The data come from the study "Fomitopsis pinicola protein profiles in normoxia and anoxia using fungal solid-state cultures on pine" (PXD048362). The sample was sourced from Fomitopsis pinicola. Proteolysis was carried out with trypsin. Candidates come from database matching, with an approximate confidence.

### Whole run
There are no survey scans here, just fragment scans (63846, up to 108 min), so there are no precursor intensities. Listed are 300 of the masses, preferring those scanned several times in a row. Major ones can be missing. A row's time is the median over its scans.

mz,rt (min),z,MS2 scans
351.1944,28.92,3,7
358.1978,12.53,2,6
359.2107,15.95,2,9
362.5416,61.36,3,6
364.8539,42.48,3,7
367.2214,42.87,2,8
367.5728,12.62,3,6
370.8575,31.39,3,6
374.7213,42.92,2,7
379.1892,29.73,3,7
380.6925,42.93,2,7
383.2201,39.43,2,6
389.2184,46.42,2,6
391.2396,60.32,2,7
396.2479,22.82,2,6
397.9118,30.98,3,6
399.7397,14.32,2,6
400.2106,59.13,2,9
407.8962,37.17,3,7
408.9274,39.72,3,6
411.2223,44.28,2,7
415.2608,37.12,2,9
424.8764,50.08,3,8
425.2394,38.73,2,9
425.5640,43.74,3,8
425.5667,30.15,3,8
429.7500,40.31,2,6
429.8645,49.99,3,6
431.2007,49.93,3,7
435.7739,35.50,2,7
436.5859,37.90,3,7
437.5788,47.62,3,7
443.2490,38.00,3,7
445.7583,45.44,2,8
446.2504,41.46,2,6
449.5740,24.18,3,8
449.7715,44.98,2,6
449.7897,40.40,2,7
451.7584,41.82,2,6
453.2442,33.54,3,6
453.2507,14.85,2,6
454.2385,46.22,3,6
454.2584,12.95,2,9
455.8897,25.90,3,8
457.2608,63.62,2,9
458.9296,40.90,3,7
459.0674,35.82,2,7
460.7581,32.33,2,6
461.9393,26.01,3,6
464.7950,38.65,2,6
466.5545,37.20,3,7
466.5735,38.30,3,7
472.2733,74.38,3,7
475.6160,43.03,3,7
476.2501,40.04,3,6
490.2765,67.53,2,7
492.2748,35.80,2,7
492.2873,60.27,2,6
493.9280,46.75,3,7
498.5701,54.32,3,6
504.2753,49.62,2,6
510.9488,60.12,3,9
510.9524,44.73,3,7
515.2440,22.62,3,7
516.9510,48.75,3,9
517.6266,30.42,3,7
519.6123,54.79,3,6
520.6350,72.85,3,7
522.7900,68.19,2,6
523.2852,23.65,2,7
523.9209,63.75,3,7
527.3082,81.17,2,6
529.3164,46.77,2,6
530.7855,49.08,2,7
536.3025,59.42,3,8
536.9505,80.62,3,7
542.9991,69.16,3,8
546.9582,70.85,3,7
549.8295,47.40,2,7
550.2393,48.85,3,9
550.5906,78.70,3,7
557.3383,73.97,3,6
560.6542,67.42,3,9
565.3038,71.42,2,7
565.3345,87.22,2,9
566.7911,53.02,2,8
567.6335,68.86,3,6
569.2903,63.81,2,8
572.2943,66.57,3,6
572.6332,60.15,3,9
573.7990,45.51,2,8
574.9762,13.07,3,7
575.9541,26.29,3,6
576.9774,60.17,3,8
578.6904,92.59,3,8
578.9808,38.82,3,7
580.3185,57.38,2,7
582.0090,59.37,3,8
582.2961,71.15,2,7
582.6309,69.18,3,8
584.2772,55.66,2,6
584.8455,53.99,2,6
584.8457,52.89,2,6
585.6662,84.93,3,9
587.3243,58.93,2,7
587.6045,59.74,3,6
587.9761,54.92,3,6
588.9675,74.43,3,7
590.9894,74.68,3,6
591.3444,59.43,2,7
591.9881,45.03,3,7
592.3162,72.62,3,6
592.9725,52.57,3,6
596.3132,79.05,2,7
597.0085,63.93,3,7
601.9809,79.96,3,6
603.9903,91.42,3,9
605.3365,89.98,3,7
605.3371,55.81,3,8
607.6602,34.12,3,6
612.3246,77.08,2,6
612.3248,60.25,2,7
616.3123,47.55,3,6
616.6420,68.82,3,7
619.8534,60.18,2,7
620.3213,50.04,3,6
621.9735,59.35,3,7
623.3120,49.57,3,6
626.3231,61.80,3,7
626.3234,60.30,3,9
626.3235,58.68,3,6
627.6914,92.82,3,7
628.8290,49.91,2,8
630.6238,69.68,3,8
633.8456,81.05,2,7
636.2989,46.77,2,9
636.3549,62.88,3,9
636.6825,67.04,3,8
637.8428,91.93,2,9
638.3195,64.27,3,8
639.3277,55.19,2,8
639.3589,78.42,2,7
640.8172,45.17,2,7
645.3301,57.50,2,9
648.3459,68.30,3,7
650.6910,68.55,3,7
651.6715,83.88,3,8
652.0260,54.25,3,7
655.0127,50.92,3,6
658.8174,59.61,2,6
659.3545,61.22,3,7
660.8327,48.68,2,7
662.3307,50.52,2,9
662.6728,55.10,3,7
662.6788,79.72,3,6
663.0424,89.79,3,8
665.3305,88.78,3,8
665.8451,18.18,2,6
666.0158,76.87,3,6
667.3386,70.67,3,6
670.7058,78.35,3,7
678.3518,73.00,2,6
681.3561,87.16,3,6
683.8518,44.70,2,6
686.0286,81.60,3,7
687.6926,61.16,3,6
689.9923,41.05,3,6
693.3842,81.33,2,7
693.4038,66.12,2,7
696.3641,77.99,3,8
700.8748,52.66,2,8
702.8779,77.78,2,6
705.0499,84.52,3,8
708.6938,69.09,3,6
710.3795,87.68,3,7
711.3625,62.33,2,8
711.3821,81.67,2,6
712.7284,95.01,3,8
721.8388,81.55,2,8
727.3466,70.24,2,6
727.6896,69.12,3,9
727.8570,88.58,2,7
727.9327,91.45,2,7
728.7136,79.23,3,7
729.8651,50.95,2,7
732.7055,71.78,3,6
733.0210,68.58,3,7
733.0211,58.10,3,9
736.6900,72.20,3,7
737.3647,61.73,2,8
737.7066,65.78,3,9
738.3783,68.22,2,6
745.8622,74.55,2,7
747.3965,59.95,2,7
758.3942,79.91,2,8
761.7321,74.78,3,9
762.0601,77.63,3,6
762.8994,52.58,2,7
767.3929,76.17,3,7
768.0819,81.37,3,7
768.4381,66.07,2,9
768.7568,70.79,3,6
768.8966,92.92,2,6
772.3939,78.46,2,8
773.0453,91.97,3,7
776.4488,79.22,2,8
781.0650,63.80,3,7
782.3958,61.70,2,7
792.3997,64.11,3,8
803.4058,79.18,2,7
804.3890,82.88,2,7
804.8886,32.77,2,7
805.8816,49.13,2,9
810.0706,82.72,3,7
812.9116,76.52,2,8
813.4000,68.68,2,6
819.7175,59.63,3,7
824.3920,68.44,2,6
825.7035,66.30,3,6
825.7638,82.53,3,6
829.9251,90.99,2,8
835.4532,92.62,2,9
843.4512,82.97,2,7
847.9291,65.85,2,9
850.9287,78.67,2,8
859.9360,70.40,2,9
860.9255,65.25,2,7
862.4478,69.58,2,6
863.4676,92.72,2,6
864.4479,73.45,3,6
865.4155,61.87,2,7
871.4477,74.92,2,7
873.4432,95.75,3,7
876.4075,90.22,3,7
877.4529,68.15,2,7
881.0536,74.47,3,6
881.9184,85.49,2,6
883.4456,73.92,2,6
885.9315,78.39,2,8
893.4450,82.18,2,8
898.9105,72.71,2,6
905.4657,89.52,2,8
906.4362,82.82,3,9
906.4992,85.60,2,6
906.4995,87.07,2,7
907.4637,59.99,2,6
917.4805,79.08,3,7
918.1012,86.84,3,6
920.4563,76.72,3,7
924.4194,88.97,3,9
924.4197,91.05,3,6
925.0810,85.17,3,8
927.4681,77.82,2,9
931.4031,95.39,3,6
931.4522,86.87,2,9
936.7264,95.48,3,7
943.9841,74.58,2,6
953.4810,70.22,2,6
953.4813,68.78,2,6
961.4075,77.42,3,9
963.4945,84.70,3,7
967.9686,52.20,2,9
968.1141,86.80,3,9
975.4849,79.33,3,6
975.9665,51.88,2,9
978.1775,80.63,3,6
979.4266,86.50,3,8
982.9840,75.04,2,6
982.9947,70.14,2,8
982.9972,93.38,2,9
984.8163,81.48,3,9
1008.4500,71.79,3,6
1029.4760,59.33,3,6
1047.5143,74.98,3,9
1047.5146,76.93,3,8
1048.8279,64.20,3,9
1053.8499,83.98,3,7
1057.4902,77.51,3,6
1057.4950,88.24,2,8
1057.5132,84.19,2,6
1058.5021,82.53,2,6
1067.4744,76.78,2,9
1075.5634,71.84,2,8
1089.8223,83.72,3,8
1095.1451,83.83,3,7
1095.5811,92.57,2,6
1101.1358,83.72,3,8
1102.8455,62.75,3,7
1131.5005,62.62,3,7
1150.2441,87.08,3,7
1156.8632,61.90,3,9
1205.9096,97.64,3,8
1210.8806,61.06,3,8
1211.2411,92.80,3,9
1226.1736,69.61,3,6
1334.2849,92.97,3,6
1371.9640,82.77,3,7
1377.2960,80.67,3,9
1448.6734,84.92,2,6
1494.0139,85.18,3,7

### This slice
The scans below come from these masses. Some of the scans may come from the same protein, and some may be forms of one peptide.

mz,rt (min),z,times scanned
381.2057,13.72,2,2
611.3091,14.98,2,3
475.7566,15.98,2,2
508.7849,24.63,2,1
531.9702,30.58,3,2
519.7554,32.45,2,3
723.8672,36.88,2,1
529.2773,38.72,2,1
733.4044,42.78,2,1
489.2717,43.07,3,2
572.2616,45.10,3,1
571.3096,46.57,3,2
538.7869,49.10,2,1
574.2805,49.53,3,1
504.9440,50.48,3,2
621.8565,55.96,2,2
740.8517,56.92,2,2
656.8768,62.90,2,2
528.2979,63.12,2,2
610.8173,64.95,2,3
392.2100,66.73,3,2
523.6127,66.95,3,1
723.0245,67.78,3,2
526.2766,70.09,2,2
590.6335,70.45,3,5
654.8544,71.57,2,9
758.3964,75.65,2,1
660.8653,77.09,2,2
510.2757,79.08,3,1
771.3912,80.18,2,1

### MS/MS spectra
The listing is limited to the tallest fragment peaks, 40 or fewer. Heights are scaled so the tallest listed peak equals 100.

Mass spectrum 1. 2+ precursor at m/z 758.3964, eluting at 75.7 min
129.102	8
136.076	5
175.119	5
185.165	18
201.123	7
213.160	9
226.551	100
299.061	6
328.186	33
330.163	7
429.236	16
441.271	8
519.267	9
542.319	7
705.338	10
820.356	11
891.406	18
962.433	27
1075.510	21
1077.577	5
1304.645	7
Plausible peptides:
1. LVDILAADADIC[+57.0215]AR, near certain, 99%
Source protein: Adenylosuccinate synthetase (FOMPIDRAFT_162664, S8EWA9, Fomitopsis schrenkii)
Fragment matches: 328.19 -> b(3) | 962.43 -> y(9) | 1075.51 -> y(10) | 891.41 -> y(8) | 185.17 -> a(2) | 820.36 -> y(7) | 705.34 -> y(6) | 519.27 -> y(4) | 213.16 -> b(2) | 441.27 -> b(4) | 175.12 -> y(1)

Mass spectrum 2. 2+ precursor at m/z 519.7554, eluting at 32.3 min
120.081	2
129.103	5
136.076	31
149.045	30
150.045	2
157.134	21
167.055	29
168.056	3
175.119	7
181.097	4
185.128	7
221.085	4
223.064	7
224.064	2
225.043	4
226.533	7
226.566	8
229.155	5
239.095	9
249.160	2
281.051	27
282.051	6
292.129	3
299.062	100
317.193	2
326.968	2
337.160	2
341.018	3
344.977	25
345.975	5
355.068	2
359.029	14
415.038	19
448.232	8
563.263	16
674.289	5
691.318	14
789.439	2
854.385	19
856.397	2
Plausible peptides:
1. ALYQDMAAR, near certain, 99%
Source protein: 60S ribosomal protein L20 (FOMPIDRAFT_1025390, S8DZB2, Fomitopsis schrenkii)
Fragment matches: 136.08 -> imm Y | 157.13 -> a(2) | 854.39 -> y(7) | 563.26 -> y(5) | 691.32 -> y(6) | 448.23 -> y(4) | 175.12 -> y(1) | 185.13 -> b(2) | 674.29 -> y(6)-NH3 | 317.19 -> y(3) | 337.16 -> y(6)-H2O++

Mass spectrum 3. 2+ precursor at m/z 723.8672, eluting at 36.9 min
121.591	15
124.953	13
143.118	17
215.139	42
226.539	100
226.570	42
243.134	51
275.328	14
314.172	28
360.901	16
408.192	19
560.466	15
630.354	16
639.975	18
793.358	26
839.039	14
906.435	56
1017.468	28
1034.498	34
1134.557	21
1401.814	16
Plausible peptides:
1. ELAVQIQQEC[+57.0215]TK, near certain, 99%
Source protein: ATP-dependent RNA helicase DBP2-A (FOMPIDRAFT_1025306, S8DVU6, Fomitopsis schrenkii)
Fragment matches: 906.44 -> y(7) | 243.13 -> b(2) | 215.14 -> a(2) | 1034.50 -> y(8) | 314.17 -> b(3) | 1017.47 -> y(8)-NH3 | 793.36 -> y(6) | 408.19 -> y(3)

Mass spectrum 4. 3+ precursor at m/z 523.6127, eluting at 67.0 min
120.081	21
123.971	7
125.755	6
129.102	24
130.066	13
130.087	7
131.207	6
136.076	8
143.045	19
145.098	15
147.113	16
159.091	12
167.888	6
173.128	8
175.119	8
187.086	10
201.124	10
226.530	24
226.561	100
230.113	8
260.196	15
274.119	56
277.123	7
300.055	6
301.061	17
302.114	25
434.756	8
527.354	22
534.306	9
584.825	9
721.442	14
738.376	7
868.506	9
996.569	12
Plausible peptides:
1. DWVTAGAFGHPAVLK, near certain, 99%
Source protein: Dienelactone hydrolase domain-containing protein (FOMPIDRAFT_1030925, S8FM91, Fomitopsis schrenkii)
Fragment matches: 274.12 -> a(2) | 302.11 -> b(2) | 129.10 -> y(1)-H2O | 527.35 -> y(5) | 120.08 -> imm F | 147.11 -> y(1) | 260.20 -> y(2) | 721.44 -> y(7) | 996.57 -> y(10) | 159.09 -> imm W | 201.12 -> int VT | 534.31 -> y(11)++ | 868.51 -> y(8) | 584.83 -> y(12)++ | 173.13 -> int VT-CO | 434.76 -> y(8)++ | 230.11 -> int TAG | 130.09 -> y(1)-NH3

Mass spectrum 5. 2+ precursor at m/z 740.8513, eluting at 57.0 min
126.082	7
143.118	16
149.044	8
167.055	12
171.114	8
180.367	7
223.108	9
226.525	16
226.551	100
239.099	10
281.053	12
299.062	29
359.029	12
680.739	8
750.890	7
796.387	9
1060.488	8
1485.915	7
Plausible peptides:
1. GISYTYFTTDNAK, very likely, 90%
Source protein: ATP-dependent RNA helicase DBP2-A (FOMPIDRAFT_1025306, S8DVU6, Fomitopsis schrenkii)
Fragment matches: 143.12 -> a(2) | 796.39 -> y(7) | 171.11 -> b(2) | 1060.49 -> y(9)

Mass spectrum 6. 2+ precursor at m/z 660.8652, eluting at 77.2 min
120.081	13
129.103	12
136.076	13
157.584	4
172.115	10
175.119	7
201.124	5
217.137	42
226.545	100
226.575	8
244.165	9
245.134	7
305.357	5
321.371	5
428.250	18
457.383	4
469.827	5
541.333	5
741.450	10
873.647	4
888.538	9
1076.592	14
Plausible peptides:
1. MLSTFSILPSPK, very likely, 90%
Source protein: Tubulin beta chain (FOMPIDRAFT_1021375, S8G5U6, Fomitopsis schrenkii)
Fragment matches: 217.14 -> a(2) | 428.25 -> y(4) | 1076.59 -> y(10) | 120.08 -> imm F | 129.10 -> y(1)-H2O | 741.45 -> y(7) | 244.17 -> y(2) | 245.13 -> b(2) | 541.33 -> y(5)

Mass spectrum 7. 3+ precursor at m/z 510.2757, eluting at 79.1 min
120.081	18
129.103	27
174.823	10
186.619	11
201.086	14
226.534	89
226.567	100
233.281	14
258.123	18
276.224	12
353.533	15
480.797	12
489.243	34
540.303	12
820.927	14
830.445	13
Plausible peptides:
1. AWEAIKDLLGGAER, toss-up, 60%
2. anything else, toss-up, 40%
Source protein: Phytanoyl-CoA dioxygenase (FOMPIDRAFT_1051512, S8FA34, Fomitopsis schrenkii), if the peptide is right
Fragment matches: 489.24 -> y(5) | 258.12 -> b(2) | 830.45 -> y(8) | 540.30 -> b(10)-H2O++

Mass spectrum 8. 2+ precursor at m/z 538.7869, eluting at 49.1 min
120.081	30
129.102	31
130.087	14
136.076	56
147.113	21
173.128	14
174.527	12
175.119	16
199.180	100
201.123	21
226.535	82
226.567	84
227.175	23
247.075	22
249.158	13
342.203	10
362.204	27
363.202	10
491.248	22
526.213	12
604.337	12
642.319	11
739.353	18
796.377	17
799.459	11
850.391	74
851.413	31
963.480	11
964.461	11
Plausible peptides:
1. LIDMLESQK, near certain, 99%
Source protein: ATP-dependent RNA helicase DBP2-A (FOMPIDRAFT_1025306, S8DVU6, Fomitopsis schrenkii)
Fragment matches: 199.18 -> a(2) | 850.39 -> y(7) | 129.10 -> y(1)-H2O | 362.20 -> y(3) | 227.18 -> b(2) | 491.25 -> y(4) | 147.11 -> y(1) | 130.09 -> y(1)-NH3 | 604.34 -> y(5) | 963.48 -> y(8) | 342.20 -> b(3)

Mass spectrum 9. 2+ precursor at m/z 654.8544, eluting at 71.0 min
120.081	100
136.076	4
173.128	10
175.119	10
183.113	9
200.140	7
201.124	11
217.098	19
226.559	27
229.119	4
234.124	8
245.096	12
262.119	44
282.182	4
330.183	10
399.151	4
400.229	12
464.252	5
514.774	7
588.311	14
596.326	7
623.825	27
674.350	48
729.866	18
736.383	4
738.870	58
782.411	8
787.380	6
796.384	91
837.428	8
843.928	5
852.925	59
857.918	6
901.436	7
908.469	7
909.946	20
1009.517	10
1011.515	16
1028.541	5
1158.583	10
Plausible peptides: unknown

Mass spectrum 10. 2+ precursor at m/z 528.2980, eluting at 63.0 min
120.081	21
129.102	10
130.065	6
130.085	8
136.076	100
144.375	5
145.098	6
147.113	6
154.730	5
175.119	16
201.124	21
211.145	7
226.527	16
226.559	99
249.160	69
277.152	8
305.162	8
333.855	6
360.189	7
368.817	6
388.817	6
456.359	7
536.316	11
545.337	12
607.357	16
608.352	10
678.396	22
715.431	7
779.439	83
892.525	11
Plausible peptides:
1. YLTAATIFR, near certain, 99%
Source protein: Tubulin beta chain (FOMPIDRAFT_1021375, S8G5U6, Fomitopsis schrenkii)
Fragment matches: 136.08 -> imm Y | 779.44 -> y(7) | 249.16 -> a(2) | 678.40 -> y(6) | 120.08 -> imm F | 175.12 -> y(1) | 607.36 -> y(5) | 536.32 -> y(4) | 892.53 -> y(8) | 277.15 -> b(2) | 305.16 -> y(2)-NH3 | 360.19 -> b(3)-H2O

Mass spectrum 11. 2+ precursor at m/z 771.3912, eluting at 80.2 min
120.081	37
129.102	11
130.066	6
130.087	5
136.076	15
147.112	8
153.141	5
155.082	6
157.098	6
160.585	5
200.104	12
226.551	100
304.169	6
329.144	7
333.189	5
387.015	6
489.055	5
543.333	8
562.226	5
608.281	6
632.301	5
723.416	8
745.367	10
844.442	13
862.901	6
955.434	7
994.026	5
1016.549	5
Plausible peptides:
1. AQEWGDLAQPLWK, very likely, 90%
Source protein: NECAP PHear domain-containing protein (FOMPIDRAFT_1024413, S8FL39, Fomitopsis schrenkii)
Fragment matches: 200.10 -> b(2) | 129.10 -> y(1)-H2O | 543.33 -> y(4) | 147.11 -> y(1) | 329.14 -> b(3) | 333.19 -> y(2) | 130.09 -> y(1)-NH3

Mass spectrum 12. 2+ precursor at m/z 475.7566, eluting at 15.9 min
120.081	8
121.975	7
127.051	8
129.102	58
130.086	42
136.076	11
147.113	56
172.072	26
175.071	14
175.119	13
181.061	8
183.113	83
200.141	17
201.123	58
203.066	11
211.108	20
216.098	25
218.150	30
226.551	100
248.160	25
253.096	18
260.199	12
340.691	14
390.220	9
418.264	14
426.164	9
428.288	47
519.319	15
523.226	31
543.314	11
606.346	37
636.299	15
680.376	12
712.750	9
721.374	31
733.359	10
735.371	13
Plausible peptides:
1. GNVHDPLAK, near certain, 99%
Source protein: Dienelactone hydrolase domain-containing protein (FOMPIDRAFT_1030925, S8FM91, Fomitopsis schrenkii)
Fragment matches: 201.12 -> y(2)-NH3 | 129.10 -> y(1)-H2O | 147.11 -> y(1) | 428.29 -> y(4) | 130.09 -> y(1)-NH3 | 523.23 -> b(5) | 218.15 -> y(2) | 172.07 -> b(2) | 200.14 -> y(2)-H2O | 340.69 -> y(6)++ | 680.38 -> y(6) | 543.31 -> y(5) | 733.36 -> b(7) | 390.22 -> y(7)++

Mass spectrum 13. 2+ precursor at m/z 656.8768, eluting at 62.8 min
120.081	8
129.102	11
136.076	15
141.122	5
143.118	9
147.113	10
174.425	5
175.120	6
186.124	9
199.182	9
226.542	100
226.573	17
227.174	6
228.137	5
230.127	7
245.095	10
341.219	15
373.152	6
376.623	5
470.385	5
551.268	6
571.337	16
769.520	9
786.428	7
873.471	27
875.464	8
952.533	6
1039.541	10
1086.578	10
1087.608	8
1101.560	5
Plausible peptides:
1. ILNVSGPLDAVSK, very likely, 90%
Source protein: Eukaryotic type KH-domain (KH-domain type I) (DAEQUDRAFT_744386, A0A165S1T2, Daedalea quercina)
Fragment matches: 873.47 -> y(9) | 341.22 -> b(3) | 129.10 -> y(1)-H2O | 147.11 -> y(1) | 1086.58 -> y(11) | 199.18 -> a(2) | 786.43 -> y(8) | 227.17 -> b(2)

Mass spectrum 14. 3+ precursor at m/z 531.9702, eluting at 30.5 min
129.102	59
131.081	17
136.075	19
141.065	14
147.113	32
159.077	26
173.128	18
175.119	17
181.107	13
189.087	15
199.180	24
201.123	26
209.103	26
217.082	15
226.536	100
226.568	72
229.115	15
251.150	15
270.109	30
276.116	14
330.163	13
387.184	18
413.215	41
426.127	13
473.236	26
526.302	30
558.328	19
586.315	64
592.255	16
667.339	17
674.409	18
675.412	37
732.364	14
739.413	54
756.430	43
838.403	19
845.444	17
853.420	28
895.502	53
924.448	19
Plausible peptides:
1. KASGEIIGVNVIHEK, near certain, 99%
Source protein: 60S ribosomal protein L20 (FOMPIDRAFT_1025390, S8DZB2, Fomitopsis schrenkii)
Fragment matches: 586.32 -> b(6) | 129.10 -> y(1)-H2O | 739.41 -> y(6) | 895.50 -> y(8) | 756.43 -> b(8) | 413.22 -> y(3) | 147.11 -> y(1) | 526.30 -> y(4) | 473.24 -> b(5) | 558.33 -> a(6)

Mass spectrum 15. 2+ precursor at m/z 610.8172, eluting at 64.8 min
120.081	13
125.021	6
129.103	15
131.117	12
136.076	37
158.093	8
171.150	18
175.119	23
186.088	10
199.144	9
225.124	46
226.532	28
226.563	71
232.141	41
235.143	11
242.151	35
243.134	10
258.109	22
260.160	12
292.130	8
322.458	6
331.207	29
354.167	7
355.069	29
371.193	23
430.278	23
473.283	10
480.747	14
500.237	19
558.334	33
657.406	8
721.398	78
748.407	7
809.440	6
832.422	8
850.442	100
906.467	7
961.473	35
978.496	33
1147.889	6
Plausible peptides:
1. [+42.0106]-SLQEYQVVGR, near certain, 99%
Source protein: 60S ribosomal protein L20 (FOMPIDRAFT_1025390, S8DZB2, Fomitopsis schrenkii)
Fragment matches: 850.44 -> y(7) | 721.40 -> y(6) | 225.12 -> b(2)-H2O | 232.14 -> y(2) | 136.08 -> imm Y | 961.47 -> y(8)-NH3 | 242.15 -> int LQ | 558.33 -> y(5) | 978.50 -> y(8) | 331.21 -> y(3) | 175.12 -> y(1) | 430.28 -> y(4) | 371.19 -> b(3) | 258.11 -> int QE | 500.24 -> b(4) | 171.15 -> int VV-CO | 480.75 -> y(8)-H2O++ | 243.13 -> b(2) | 199.14 -> int VV | 158.09 -> y(1)-NH3 | 832.42 -> y(7)-H2O | 292.13 -> int YQ | 354.17 -> b(3)-NH3

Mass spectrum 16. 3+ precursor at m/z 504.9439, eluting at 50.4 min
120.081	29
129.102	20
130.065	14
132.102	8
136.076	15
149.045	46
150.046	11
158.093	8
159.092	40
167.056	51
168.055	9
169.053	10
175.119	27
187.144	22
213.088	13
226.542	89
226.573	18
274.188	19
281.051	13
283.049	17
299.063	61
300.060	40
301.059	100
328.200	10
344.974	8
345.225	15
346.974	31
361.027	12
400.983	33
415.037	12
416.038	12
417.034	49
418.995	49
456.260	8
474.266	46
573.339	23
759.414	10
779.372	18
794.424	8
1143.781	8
Plausible peptides:
1. AKQITPDWVEAVR, near certain, 99%
Source protein: Dienelactone hydrolase domain-containing protein (FOMPIDRAFT_1030925, S8FM91, Fomitopsis schrenkii)
Fragment matches: 474.27 -> y(4) | 159.09 -> imm W | 175.12 -> y(1) | 573.34 -> y(5) | 274.19 -> y(2) | 345.23 -> y(3) | 328.20 -> b(3) | 759.41 -> y(6) | 158.09 -> y(1)-NH3 | 456.26 -> y(4)-H2O

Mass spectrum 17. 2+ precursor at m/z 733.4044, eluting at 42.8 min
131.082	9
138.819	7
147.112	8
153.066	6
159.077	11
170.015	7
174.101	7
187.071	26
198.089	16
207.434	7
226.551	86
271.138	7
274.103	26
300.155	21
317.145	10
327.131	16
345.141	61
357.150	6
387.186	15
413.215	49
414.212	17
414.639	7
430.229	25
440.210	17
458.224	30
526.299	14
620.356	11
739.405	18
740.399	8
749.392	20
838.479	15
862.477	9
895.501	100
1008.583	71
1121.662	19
Compared with scan 14, this peptide measures about 128.09 Da lighter. The peaks in common include scan 14's y(1), y(3), y(4), y(6) and y(8). Shifted by that mass: that scan's b(5) to 345.14 (b(4) here), b(6) to 458.22 (b(5) here).
Plausible peptides:
1. ASGEIIGVNVIHEK, near certain, 99%
Source protein: 60S ribosomal protein L20 (FOMPIDRAFT_1025390, S8DZB2, Fomitopsis schrenkii)
Fragment matches: 895.50 -> y(8) | 1008.58 -> y(9) | 345.14 -> b(4) | 413.22 -> y(3) | 458.22 -> b(5) | 187.07 -> int GE | 274.10 -> int SGE | 430.23 -> a(5) | 300.16 -> int GEI | 1121.66 -> y(10) | 739.41 -> y(6) | 440.21 -> b(5)-H2O | 327.13 -> b(4)-H2O | 198.09 -> b(3)-H2O | 387.19 -> int SGEI | 838.48 -> y(7) | 526.30 -> y(4) | 159.08 -> b(2) | 317.15 -> a(4) | 131.08 -> a(2) | 147.11 -> y(1) | 271.14 -> int GVN

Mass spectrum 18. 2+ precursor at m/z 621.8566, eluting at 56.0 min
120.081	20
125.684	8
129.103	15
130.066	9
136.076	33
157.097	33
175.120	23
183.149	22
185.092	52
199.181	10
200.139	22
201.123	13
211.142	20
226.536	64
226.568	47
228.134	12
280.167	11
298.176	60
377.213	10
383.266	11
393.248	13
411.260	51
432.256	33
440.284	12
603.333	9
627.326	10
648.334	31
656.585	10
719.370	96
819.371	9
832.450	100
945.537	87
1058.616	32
Plausible peptides:
1. SPILIATDVASR, near certain, 99%
Source protein: ATP-dependent RNA helicase DBP2-A (FOMPIDRAFT_1025306, S8DVU6, Fomitopsis schrenkii)
Fragment matches: 832.45 -> y(8) | 719.37 -> y(7) | 945.54 -> y(9) | 298.18 -> b(3) | 185.09 -> b(2) | 411.26 -> b(4) | 157.10 -> a(2) | 432.26 -> y(4) | 1058.62 -> y(10) | 648.33 -> y(6) | 175.12 -> y(1) | 183.15 -> int PI-CO | 211.14 -> int PI | 393.25 -> b(4)-H2O | 383.27 -> a(4) | 280.17 -> b(3)-H2O

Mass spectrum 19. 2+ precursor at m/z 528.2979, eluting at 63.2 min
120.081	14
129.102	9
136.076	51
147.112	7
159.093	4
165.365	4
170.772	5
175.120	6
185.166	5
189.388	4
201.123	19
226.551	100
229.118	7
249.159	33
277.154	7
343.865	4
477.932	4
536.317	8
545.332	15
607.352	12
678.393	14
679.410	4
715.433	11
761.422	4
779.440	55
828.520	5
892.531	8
Same precursor as scan 10 and at about the same time. Recurring here: that scan's b(2), y(1), y(4), y(5), y(6), y(7) and y(8).
Plausible peptides:
1. YLTAATIFR, near certain, 99%
Source protein: Tubulin beta chain (FOMPIDRAFT_1021375, S8G5U6, Fomitopsis schrenkii)
Fragment matches: 779.44 -> y(7) | 136.08 -> imm Y | 249.16 -> a(2) | 120.08 -> imm F | 678.39 -> y(6) | 607.35 -> y(5) | 892.53 -> y(8) | 536.32 -> y(4) | 277.15 -> b(2) | 175.12 -> y(1) | 761.42 -> y(7)-H2O

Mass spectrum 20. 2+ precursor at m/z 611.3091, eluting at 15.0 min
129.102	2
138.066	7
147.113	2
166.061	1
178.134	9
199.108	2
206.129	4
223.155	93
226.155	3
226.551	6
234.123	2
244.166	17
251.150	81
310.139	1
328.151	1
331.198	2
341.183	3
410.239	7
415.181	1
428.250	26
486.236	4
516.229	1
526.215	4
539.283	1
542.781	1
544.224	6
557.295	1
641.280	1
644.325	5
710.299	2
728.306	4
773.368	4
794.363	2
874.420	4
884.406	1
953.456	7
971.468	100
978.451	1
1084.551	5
Plausible peptides:
1. HLPTESEPSPK, near certain, 99%
Source protein: 60S ribosomal protein L20 (FOMPIDRAFT_1025390, S8DZB2, Fomitopsis schrenkii)
Fragment matches: 971.47 -> y(9) | 223.16 -> a(2) | 251.15 -> b(2) | 428.25 -> y(4) | 244.17 -> y(2) | 953.46 -> y(9)-H2O | 410.24 -> y(4)-H2O | 544.22 -> int PTESE | 644.33 -> y(6) | 1084.55 -> y(10) | 486.24 -> y(9)++ | 874.42 -> y(8) | 773.37 -> y(7) | 226.16 -> y(2)-H2O | 794.36 -> b(7) | 129.10 -> y(1)-H2O | 331.20 -> y(3) | 199.11 -> int PT | 147.11 -> y(1) | 978.45 -> b(9) | 539.28 -> y(5)-H2O | 310.14 -> int PTE-H2O | 328.15 -> int PTE | 641.28 -> int PTESEP | 557.30 -> y(5) | 415.18 -> int PTES | 542.78 -> y(10)++

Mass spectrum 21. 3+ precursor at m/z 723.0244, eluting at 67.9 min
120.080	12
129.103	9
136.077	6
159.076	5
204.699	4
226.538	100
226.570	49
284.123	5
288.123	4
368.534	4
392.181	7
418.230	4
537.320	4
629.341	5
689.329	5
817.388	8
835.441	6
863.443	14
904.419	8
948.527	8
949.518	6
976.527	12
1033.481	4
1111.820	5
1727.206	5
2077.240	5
Plausible peptides:
1. LFRPDSFITGESGAGNNWAK, very likely, 85%
2. anything else, long shot, 15%
Source protein: Tubulin beta chain (FOMPIDRAFT_1021375, S8G5U6, Fomitopsis schrenkii)
Fragment matches: 863.44 -> b(7) | 120.08 -> imm F | 976.53 -> b(8) | 129.10 -> y(1)-H2O | 817.39 -> y(8) | 904.42 -> y(9) | 948.53 -> a(8) | 835.44 -> a(7) | 689.33 -> y(6) | 629.34 -> b(5) | 1033.48 -> y(10)

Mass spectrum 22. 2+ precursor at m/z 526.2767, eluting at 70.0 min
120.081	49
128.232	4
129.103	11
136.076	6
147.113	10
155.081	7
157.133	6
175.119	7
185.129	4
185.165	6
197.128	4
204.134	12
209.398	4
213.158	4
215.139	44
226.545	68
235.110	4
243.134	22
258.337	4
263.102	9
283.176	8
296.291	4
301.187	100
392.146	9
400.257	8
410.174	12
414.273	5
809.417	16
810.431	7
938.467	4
Plausible peptides:
1. IEFDFVPGK, near certain, 99%
Source protein: Dienelactone hydrolase domain-containing protein (FOMPIDRAFT_1030925, S8FM91, Fomitopsis schrenkii)
Fragment matches: 301.19 -> y(3) | 120.08 -> imm F | 215.14 -> a(2) | 243.13 -> b(2) | 809.42 -> y(7) | 204.13 -> y(2) | 410.17 -> int FDF | 129.10 -> y(1)-H2O | 147.11 -> y(1) | 263.10 -> int FD | 392.15 -> int EFD | 283.18 -> y(3)-H2O | 400.26 -> y(4) | 155.08 -> int PG | 235.11 -> int FD-CO | 197.13 -> int VP | 938.47 -> y(8)

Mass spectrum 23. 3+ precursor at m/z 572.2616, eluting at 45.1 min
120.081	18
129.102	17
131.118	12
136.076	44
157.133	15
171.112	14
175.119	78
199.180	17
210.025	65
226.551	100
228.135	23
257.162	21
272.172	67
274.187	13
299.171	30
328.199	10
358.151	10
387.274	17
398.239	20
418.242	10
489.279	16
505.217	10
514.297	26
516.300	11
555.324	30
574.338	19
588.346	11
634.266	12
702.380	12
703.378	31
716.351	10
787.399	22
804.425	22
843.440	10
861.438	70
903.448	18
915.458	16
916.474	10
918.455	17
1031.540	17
Plausible peptides:
1. YGHFEYDTEGEIVR, near certain, 99%
Source protein: Adenylosuccinate synthetase (FOMPIDRAFT_162664, S8EWA9, Fomitopsis schrenkii)
Fragment matches: 175.12 -> y(1) | 136.08 -> imm Y | 555.32 -> y(5)-H2O | 257.16 -> y(2)-NH3 | 120.08 -> imm F | 918.46 -> y(8) | 387.27 -> y(3) | 274.19 -> y(2) | 702.38 -> y(6) | 634.27 -> b(5) | 505.22 -> b(4) | 358.15 -> b(3)
Looks chimeric with: LGIGTDVAGSVR/2 at m/z 572.82, with 171.11 -> b(2) | 418.24 -> y(4) | 489.28 -> y(5) | 588.35 -> y(6) | 703.38 -> y(7) | 804.43 -> y(8) | 861.44 -> y(9)

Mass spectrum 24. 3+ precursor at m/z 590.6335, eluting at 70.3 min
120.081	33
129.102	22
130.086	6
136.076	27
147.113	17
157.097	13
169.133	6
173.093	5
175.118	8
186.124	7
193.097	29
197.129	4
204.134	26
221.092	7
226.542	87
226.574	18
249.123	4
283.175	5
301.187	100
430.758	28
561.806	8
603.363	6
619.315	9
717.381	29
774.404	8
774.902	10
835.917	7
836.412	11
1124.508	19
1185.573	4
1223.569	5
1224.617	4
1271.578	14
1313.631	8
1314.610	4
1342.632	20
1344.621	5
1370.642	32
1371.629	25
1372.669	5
Relative to scan 22, this peptide measures about 718.34 Da heavier. Shared peaks include scan 22's y(1), y(2) and y(3).
Plausible peptides:
1. VGENYRIEFDFVPGK, near certain, 99%
Source protein: Dienelactone hydrolase domain-containing protein (FOMPIDRAFT_1030925, S8FM91, Fomitopsis schrenkii)
Fragment matches: 301.19 -> y(3) | 120.08 -> imm F | 1370.64 -> b(11) | 136.08 -> imm Y | 204.13 -> y(2) | 129.10 -> a(2) | 147.11 -> y(1) | 157.10 -> b(2) | 836.41 -> y(14)++ iso1 | 835.92 -> y(14)++ | 186.12 -> y(2)-H2O | 130.09 -> y(1)-NH3 | 169.13 -> int VP-CO | 1223.57 -> b(10) | 283.18 -> y(3)-H2O | 197.13 -> int VP

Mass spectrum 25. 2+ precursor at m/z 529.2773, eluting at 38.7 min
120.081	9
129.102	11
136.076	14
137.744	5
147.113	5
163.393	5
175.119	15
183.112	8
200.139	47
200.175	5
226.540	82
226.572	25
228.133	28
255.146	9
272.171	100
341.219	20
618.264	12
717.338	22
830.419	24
Plausible peptides:
1. NLLVAC[+57.0215]DPR, near certain, 99%
Source protein: Tubulin beta chain (FOMPIDRAFT_1021375, S8G5U6, Fomitopsis schrenkii)
Fragment matches: 272.17 -> y(2) | 200.14 -> a(2) | 228.13 -> b(2) | 830.42 -> y(7) | 717.34 -> y(6) | 341.22 -> b(3) | 175.12 -> y(1) | 618.26 -> y(5) | 255.15 -> y(2)-NH3

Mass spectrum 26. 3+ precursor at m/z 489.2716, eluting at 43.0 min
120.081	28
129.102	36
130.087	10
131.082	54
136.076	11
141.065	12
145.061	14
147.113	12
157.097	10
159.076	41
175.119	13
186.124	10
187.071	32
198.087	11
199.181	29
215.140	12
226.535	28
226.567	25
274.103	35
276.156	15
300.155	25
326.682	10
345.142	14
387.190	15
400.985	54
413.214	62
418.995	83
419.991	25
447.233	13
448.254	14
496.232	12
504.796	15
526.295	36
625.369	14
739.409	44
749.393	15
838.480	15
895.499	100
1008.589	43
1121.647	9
The same neutral mass as scan 17, at another charge and at about the same time. The peaks in common include scan 17's b(4), y(1), y(3), y(4), y(6), y(7), y(8) and y(9).
Plausible peptides:
1. ASGEIIGVNVIHEK, near certain, 99%
Source protein: 60S ribosomal protein L20 (FOMPIDRAFT_1025390, S8DZB2, Fomitopsis schrenkii)
Fragment matches: 895.50 -> y(8) | 413.21 -> y(3) | 131.08 -> a(2) | 739.41 -> y(6) | 1008.59 -> y(9) | 159.08 -> b(2) | 526.30 -> y(4) | 129.10 -> y(1)-H2O | 274.10 -> int SGE | 187.07 -> int GE | 300.16 -> int GEI | 838.48 -> y(7) | 387.19 -> int SGEI | 276.16 -> y(2) | 504.80 -> y(9)++ | 345.14 -> b(4) | 625.37 -> y(5) | 145.06 -> int SG | 448.25 -> y(8)++ | 147.11 -> y(1) | 141.07 -> b(2)-H2O | 198.09 -> b(3)-H2O | 130.09 -> y(1)-NH3 | 157.10 -> int GV

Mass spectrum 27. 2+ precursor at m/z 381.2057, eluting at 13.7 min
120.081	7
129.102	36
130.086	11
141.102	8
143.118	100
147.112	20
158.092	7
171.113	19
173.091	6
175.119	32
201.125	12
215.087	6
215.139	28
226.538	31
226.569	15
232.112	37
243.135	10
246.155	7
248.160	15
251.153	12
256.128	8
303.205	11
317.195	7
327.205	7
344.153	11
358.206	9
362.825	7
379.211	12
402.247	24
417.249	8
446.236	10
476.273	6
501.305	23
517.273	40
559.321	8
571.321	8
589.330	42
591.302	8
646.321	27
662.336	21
Plausible peptides:
1. VADDITK, very likely, 85%
2. anything else, long shot, 15%
Source protein: ATP-dependent RNA helicase DBP2-A (FOMPIDRAFT_1025306, S8DVU6, Fomitopsis schrenkii)
Fragment matches: 143.12 -> a(2) | 129.10 -> y(1)-H2O | 662.34 -> y(6) | 147.11 -> y(1) | 171.11 -> b(2) | 248.16 -> y(2) | 130.09 -> y(1)-NH3 | 591.30 -> y(5) | 476.27 -> y(4)

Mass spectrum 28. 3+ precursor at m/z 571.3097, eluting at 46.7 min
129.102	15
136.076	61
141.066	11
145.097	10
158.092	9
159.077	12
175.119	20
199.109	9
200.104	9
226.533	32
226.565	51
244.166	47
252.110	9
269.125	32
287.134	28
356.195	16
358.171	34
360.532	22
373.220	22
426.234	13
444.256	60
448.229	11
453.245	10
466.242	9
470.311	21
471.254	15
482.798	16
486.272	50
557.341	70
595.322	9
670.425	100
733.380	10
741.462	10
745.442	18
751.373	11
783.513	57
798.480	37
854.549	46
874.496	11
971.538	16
Plausible peptides:
1. HNITPTSYGGLTPVVR, very likely, 90%
Source protein: NADP-dependent oxidoreductase domain-containing protein (FOMPIDRAFT_1024563, S8DZX5, Fomitopsis schrenkii)
Fragment matches: 136.08 -> imm Y | 798.48 -> y(8) | 470.31 -> y(4) | 175.12 -> y(1) | 751.37 -> b(7) | 448.23 -> b(4)-H2O | 741.46 -> y(7) | 466.24 -> b(4) | 158.09 -> y(1)-NH3 | 252.11 -> b(2)
Looks chimeric with: GTQALILAPTR/2 at m/z 570.84, with 159.08 -> b(2) | 287.13 -> b(3) | 358.17 -> b(4) | 373.22 -> y(3) | 444.26 -> y(4) | 471.25 -> b(5) | 557.34 -> y(5) | 670.43 -> y(6) | 783.51 -> y(7) | 854.55 -> y(8)

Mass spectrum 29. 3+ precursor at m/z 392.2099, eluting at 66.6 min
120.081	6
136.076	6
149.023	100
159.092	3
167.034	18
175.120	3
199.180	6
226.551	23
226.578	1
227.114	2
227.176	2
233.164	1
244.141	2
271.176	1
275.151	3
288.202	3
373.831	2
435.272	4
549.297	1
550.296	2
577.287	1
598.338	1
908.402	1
Plausible peptides:
1. SRFWYFLR, near certain, 99%
Source protein: 60S ribosomal protein L20 (FOMPIDRAFT_1025390, S8DZB2, Fomitopsis schrenkii)
Fragment matches: 120.08 -> imm F | 136.08 -> imm Y | 435.27 -> y(3) | 175.12 -> y(1) | 159.09 -> imm W | 288.20 -> y(2) | 227.11 -> b(2)-NH3 | 244.14 -> b(2) | 598.34 -> y(4) | 577.29 -> b(4) | 549.30 -> a(4) | 271.18 -> y(2)-NH3

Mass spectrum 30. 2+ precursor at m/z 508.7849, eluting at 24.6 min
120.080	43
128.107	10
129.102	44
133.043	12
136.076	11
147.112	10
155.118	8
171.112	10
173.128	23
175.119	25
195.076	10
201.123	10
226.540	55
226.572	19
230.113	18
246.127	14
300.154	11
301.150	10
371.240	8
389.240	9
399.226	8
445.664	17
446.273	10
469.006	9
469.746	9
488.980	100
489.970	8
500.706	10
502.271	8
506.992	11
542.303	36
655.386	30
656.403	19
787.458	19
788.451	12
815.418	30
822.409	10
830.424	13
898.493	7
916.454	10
Plausible peptides:
1. TQAVEVIEK, very likely, 90%
Source protein: Phosphoribosylaminoimidazole carboxylase (FOMPIDRAFT_150158, S8F0B1, Fomitopsis schrenkii)
Fragment matches: 129.10 -> y(1)-H2O | 787.46 -> y(7) | 230.11 -> b(2) | 147.11 -> y(1) | 301.15 -> b(3) | 389.24 -> y(3) | 898.49 -> y(8)-NH3

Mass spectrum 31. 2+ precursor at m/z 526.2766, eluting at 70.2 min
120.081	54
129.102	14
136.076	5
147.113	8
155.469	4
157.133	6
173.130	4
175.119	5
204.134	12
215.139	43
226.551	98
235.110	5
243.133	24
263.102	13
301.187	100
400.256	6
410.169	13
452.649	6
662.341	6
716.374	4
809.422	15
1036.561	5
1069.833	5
Same precursor as scan 22 and at about the same time. Shared peaks include that scan's b(2), y(1), y(2), y(3), y(4) and y(7).
Plausible peptides:
1. IEFDFVPGK, near certain, 99%
Source protein: Dienelactone hydrolase domain-containing protein (FOMPIDRAFT_1030925, S8FM91, Fomitopsis schrenkii)
Fragment matches: 301.19 -> y(3) | 120.08 -> imm F | 215.14 -> a(2) | 243.13 -> b(2) | 809.42 -> y(7) | 129.10 -> y(1)-H2O | 410.17 -> int FDF | 263.10 -> int FD | 204.13 -> y(2) | 147.11 -> y(1) | 400.26 -> y(4) | 235.11 -> int FD-CO

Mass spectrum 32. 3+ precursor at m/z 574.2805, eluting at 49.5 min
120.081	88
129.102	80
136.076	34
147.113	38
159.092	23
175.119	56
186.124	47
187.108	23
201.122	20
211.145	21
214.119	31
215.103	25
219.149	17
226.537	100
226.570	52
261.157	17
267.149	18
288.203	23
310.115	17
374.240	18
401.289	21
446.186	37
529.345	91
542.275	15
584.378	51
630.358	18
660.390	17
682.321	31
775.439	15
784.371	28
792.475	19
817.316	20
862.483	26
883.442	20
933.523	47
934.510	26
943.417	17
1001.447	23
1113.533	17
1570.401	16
Plausible peptides:
1. VDVFFTEVNQSGHNK, near certain, 99%
Source protein: Tubulin beta chain (FOMPIDRAFT_1021375, S8G5U6, Fomitopsis schrenkii)
Fragment matches: 120.08 -> imm F | 129.10 -> y(1)-H2O | 147.11 -> y(1) | 784.37 -> y(7) | 215.10 -> b(2) | 187.11 -> a(2) | 883.44 -> y(8) | 261.16 -> y(2) | 1113.53 -> y(10) | 542.28 -> y(5)

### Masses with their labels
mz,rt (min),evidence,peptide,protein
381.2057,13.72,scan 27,VADDITK,ATP-dependent RNA helicase DBP2-A (S8DVU6)
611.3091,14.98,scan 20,HLPTESEPSPK,60S ribosomal protein L20 (S8DZB2)
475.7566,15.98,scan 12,GNVHDPLAK,Dienelactone hydrolase domain-containing protein (S8FM91)
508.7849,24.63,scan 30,TQAVEVIEK,Phosphoribosylaminoimidazole carboxylase (S8F0B1)
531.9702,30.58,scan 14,KASGEIIGVNVIHEK,60S ribosomal protein L20 (S8DZB2)
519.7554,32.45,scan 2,ALYQDMAAR,60S ribosomal protein L20 (S8DZB2)
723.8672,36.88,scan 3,ELAVQIQQEC[+57.0215]TK,ATP-dependent RNA helicase DBP2-A (S8DVU6)
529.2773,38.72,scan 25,NLLVAC[+57.0215]DPR,Tubulin beta chain (S8G5U6)
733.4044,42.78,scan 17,ASGEIIGVNVIHEK,60S ribosomal protein L20 (S8DZB2)
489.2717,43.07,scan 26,ASGEIIGVNVIHEK,60S ribosomal protein L20 (S8DZB2)
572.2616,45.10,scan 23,YGHFEYDTEGEIVR,Adenylosuccinate synthetase (S8EWA9)
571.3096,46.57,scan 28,HNITPTSYGGLTPVVR,NADP-dependent oxidoreductase domain-containing protein (S8DZX5)
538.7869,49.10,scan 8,LIDMLESQK,ATP-dependent RNA helicase DBP2-A (S8DVU6)
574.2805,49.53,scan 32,VDVFFTEVNQSGHNK,Tubulin beta chain (S8G5U6)
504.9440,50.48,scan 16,AKQITPDWVEAVR,Dienelactone hydrolase domain-containing protein (S8FM91)
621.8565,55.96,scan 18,SPILIATDVASR,ATP-dependent RNA helicase DBP2-A (S8DVU6)
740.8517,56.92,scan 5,GISYTYFTTDNAK,ATP-dependent RNA helicase DBP2-A (S8DVU6)
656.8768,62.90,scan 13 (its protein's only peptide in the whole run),ILNVSGPLDAVSK,Eukaryotic type KH-domain (KH-domain type I) (A0A165S1T2) (rests on one peptide)
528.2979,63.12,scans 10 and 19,YLTAATIFR,Tubulin beta chain (S8G5U6)
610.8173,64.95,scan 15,[+42.0106]-SLQEYQVVGR,60S ribosomal protein L20 (S8DZB2)
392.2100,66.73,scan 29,SRFWYFLR,60S ribosomal protein L20 (S8DZB2)
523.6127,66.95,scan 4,DWVTAGAFGHPAVLK,Dienelactone hydrolase domain-containing protein (S8FM91)
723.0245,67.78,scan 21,LFRPDSFITGESGAGNNWAK,Tubulin beta chain (S8G5U6)
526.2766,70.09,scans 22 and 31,IEFDFVPGK,Dienelactone hydrolase domain-containing protein (S8FM91)
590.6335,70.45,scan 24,VGENYRIEFDFVPGK,Dienelactone hydrolase domain-containing protein (S8FM91)
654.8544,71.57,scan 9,unknown,-
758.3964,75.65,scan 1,LVDILAADADIC[+57.0215]AR,Adenylosuccinate synthetase (S8EWA9)
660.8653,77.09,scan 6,MLSTFSILPSPK,Tubulin beta chain (S8G5U6)
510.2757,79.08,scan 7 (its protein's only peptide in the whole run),AWEAIKDLLGGAER (uncertain),"Phytanoyl-CoA dioxygenase (S8FA34), if the peptide is right (rests on one peptide)"
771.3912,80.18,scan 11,AQEWGDLAQPLWK,NECAP PHear domain-containing protein (S8FL39)

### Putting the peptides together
- Scans 1 and 23: 2 peptides of Adenylosuccinate synthetase (FOMPIDRAFT_162664, S8EWA9, Fomitopsis schrenkii). These scans cover residues 19-32 and 178-191 of its 429 residues.
- Scans 2, 14, 15, 17, 20, 26 and 29: 6 peptides of 60S ribosomal protein L20 (FOMPIDRAFT_1025390, S8DZB2, Fomitopsis schrenkii). These scans cover residues 2-22, 38-45, 52-66 and 104-112 of its 170 residues.
- Scans 3, 5, 8, 18 and 27: 5 peptides of ATP-dependent RNA helicase DBP2-A (FOMPIDRAFT_1025306, S8DVU6, Fomitopsis schrenkii). These scans cover residues 186-197, 236-244, 360-366, 399-410 and 446-458 of its 539 residues.
- Scans 4, 12, 16, 22, 24 and 31: 5 peptides of Dienelactone hydrolase domain-containing protein (FOMPIDRAFT_1030925, S8FM91, Fomitopsis schrenkii). These scans cover residues 95-109, 113-125, 154-168 and 225-233 of its 258 residues.
- Scans 6, 10, 19, 21, 25 and 32: 5 peptides of Tubulin beta chain (FOMPIDRAFT_1021375, S8G5U6, Fomitopsis schrenkii). These scans cover residues 48-62, 88-107, 167-178, 302-310 and 314-322 of its 456 residues.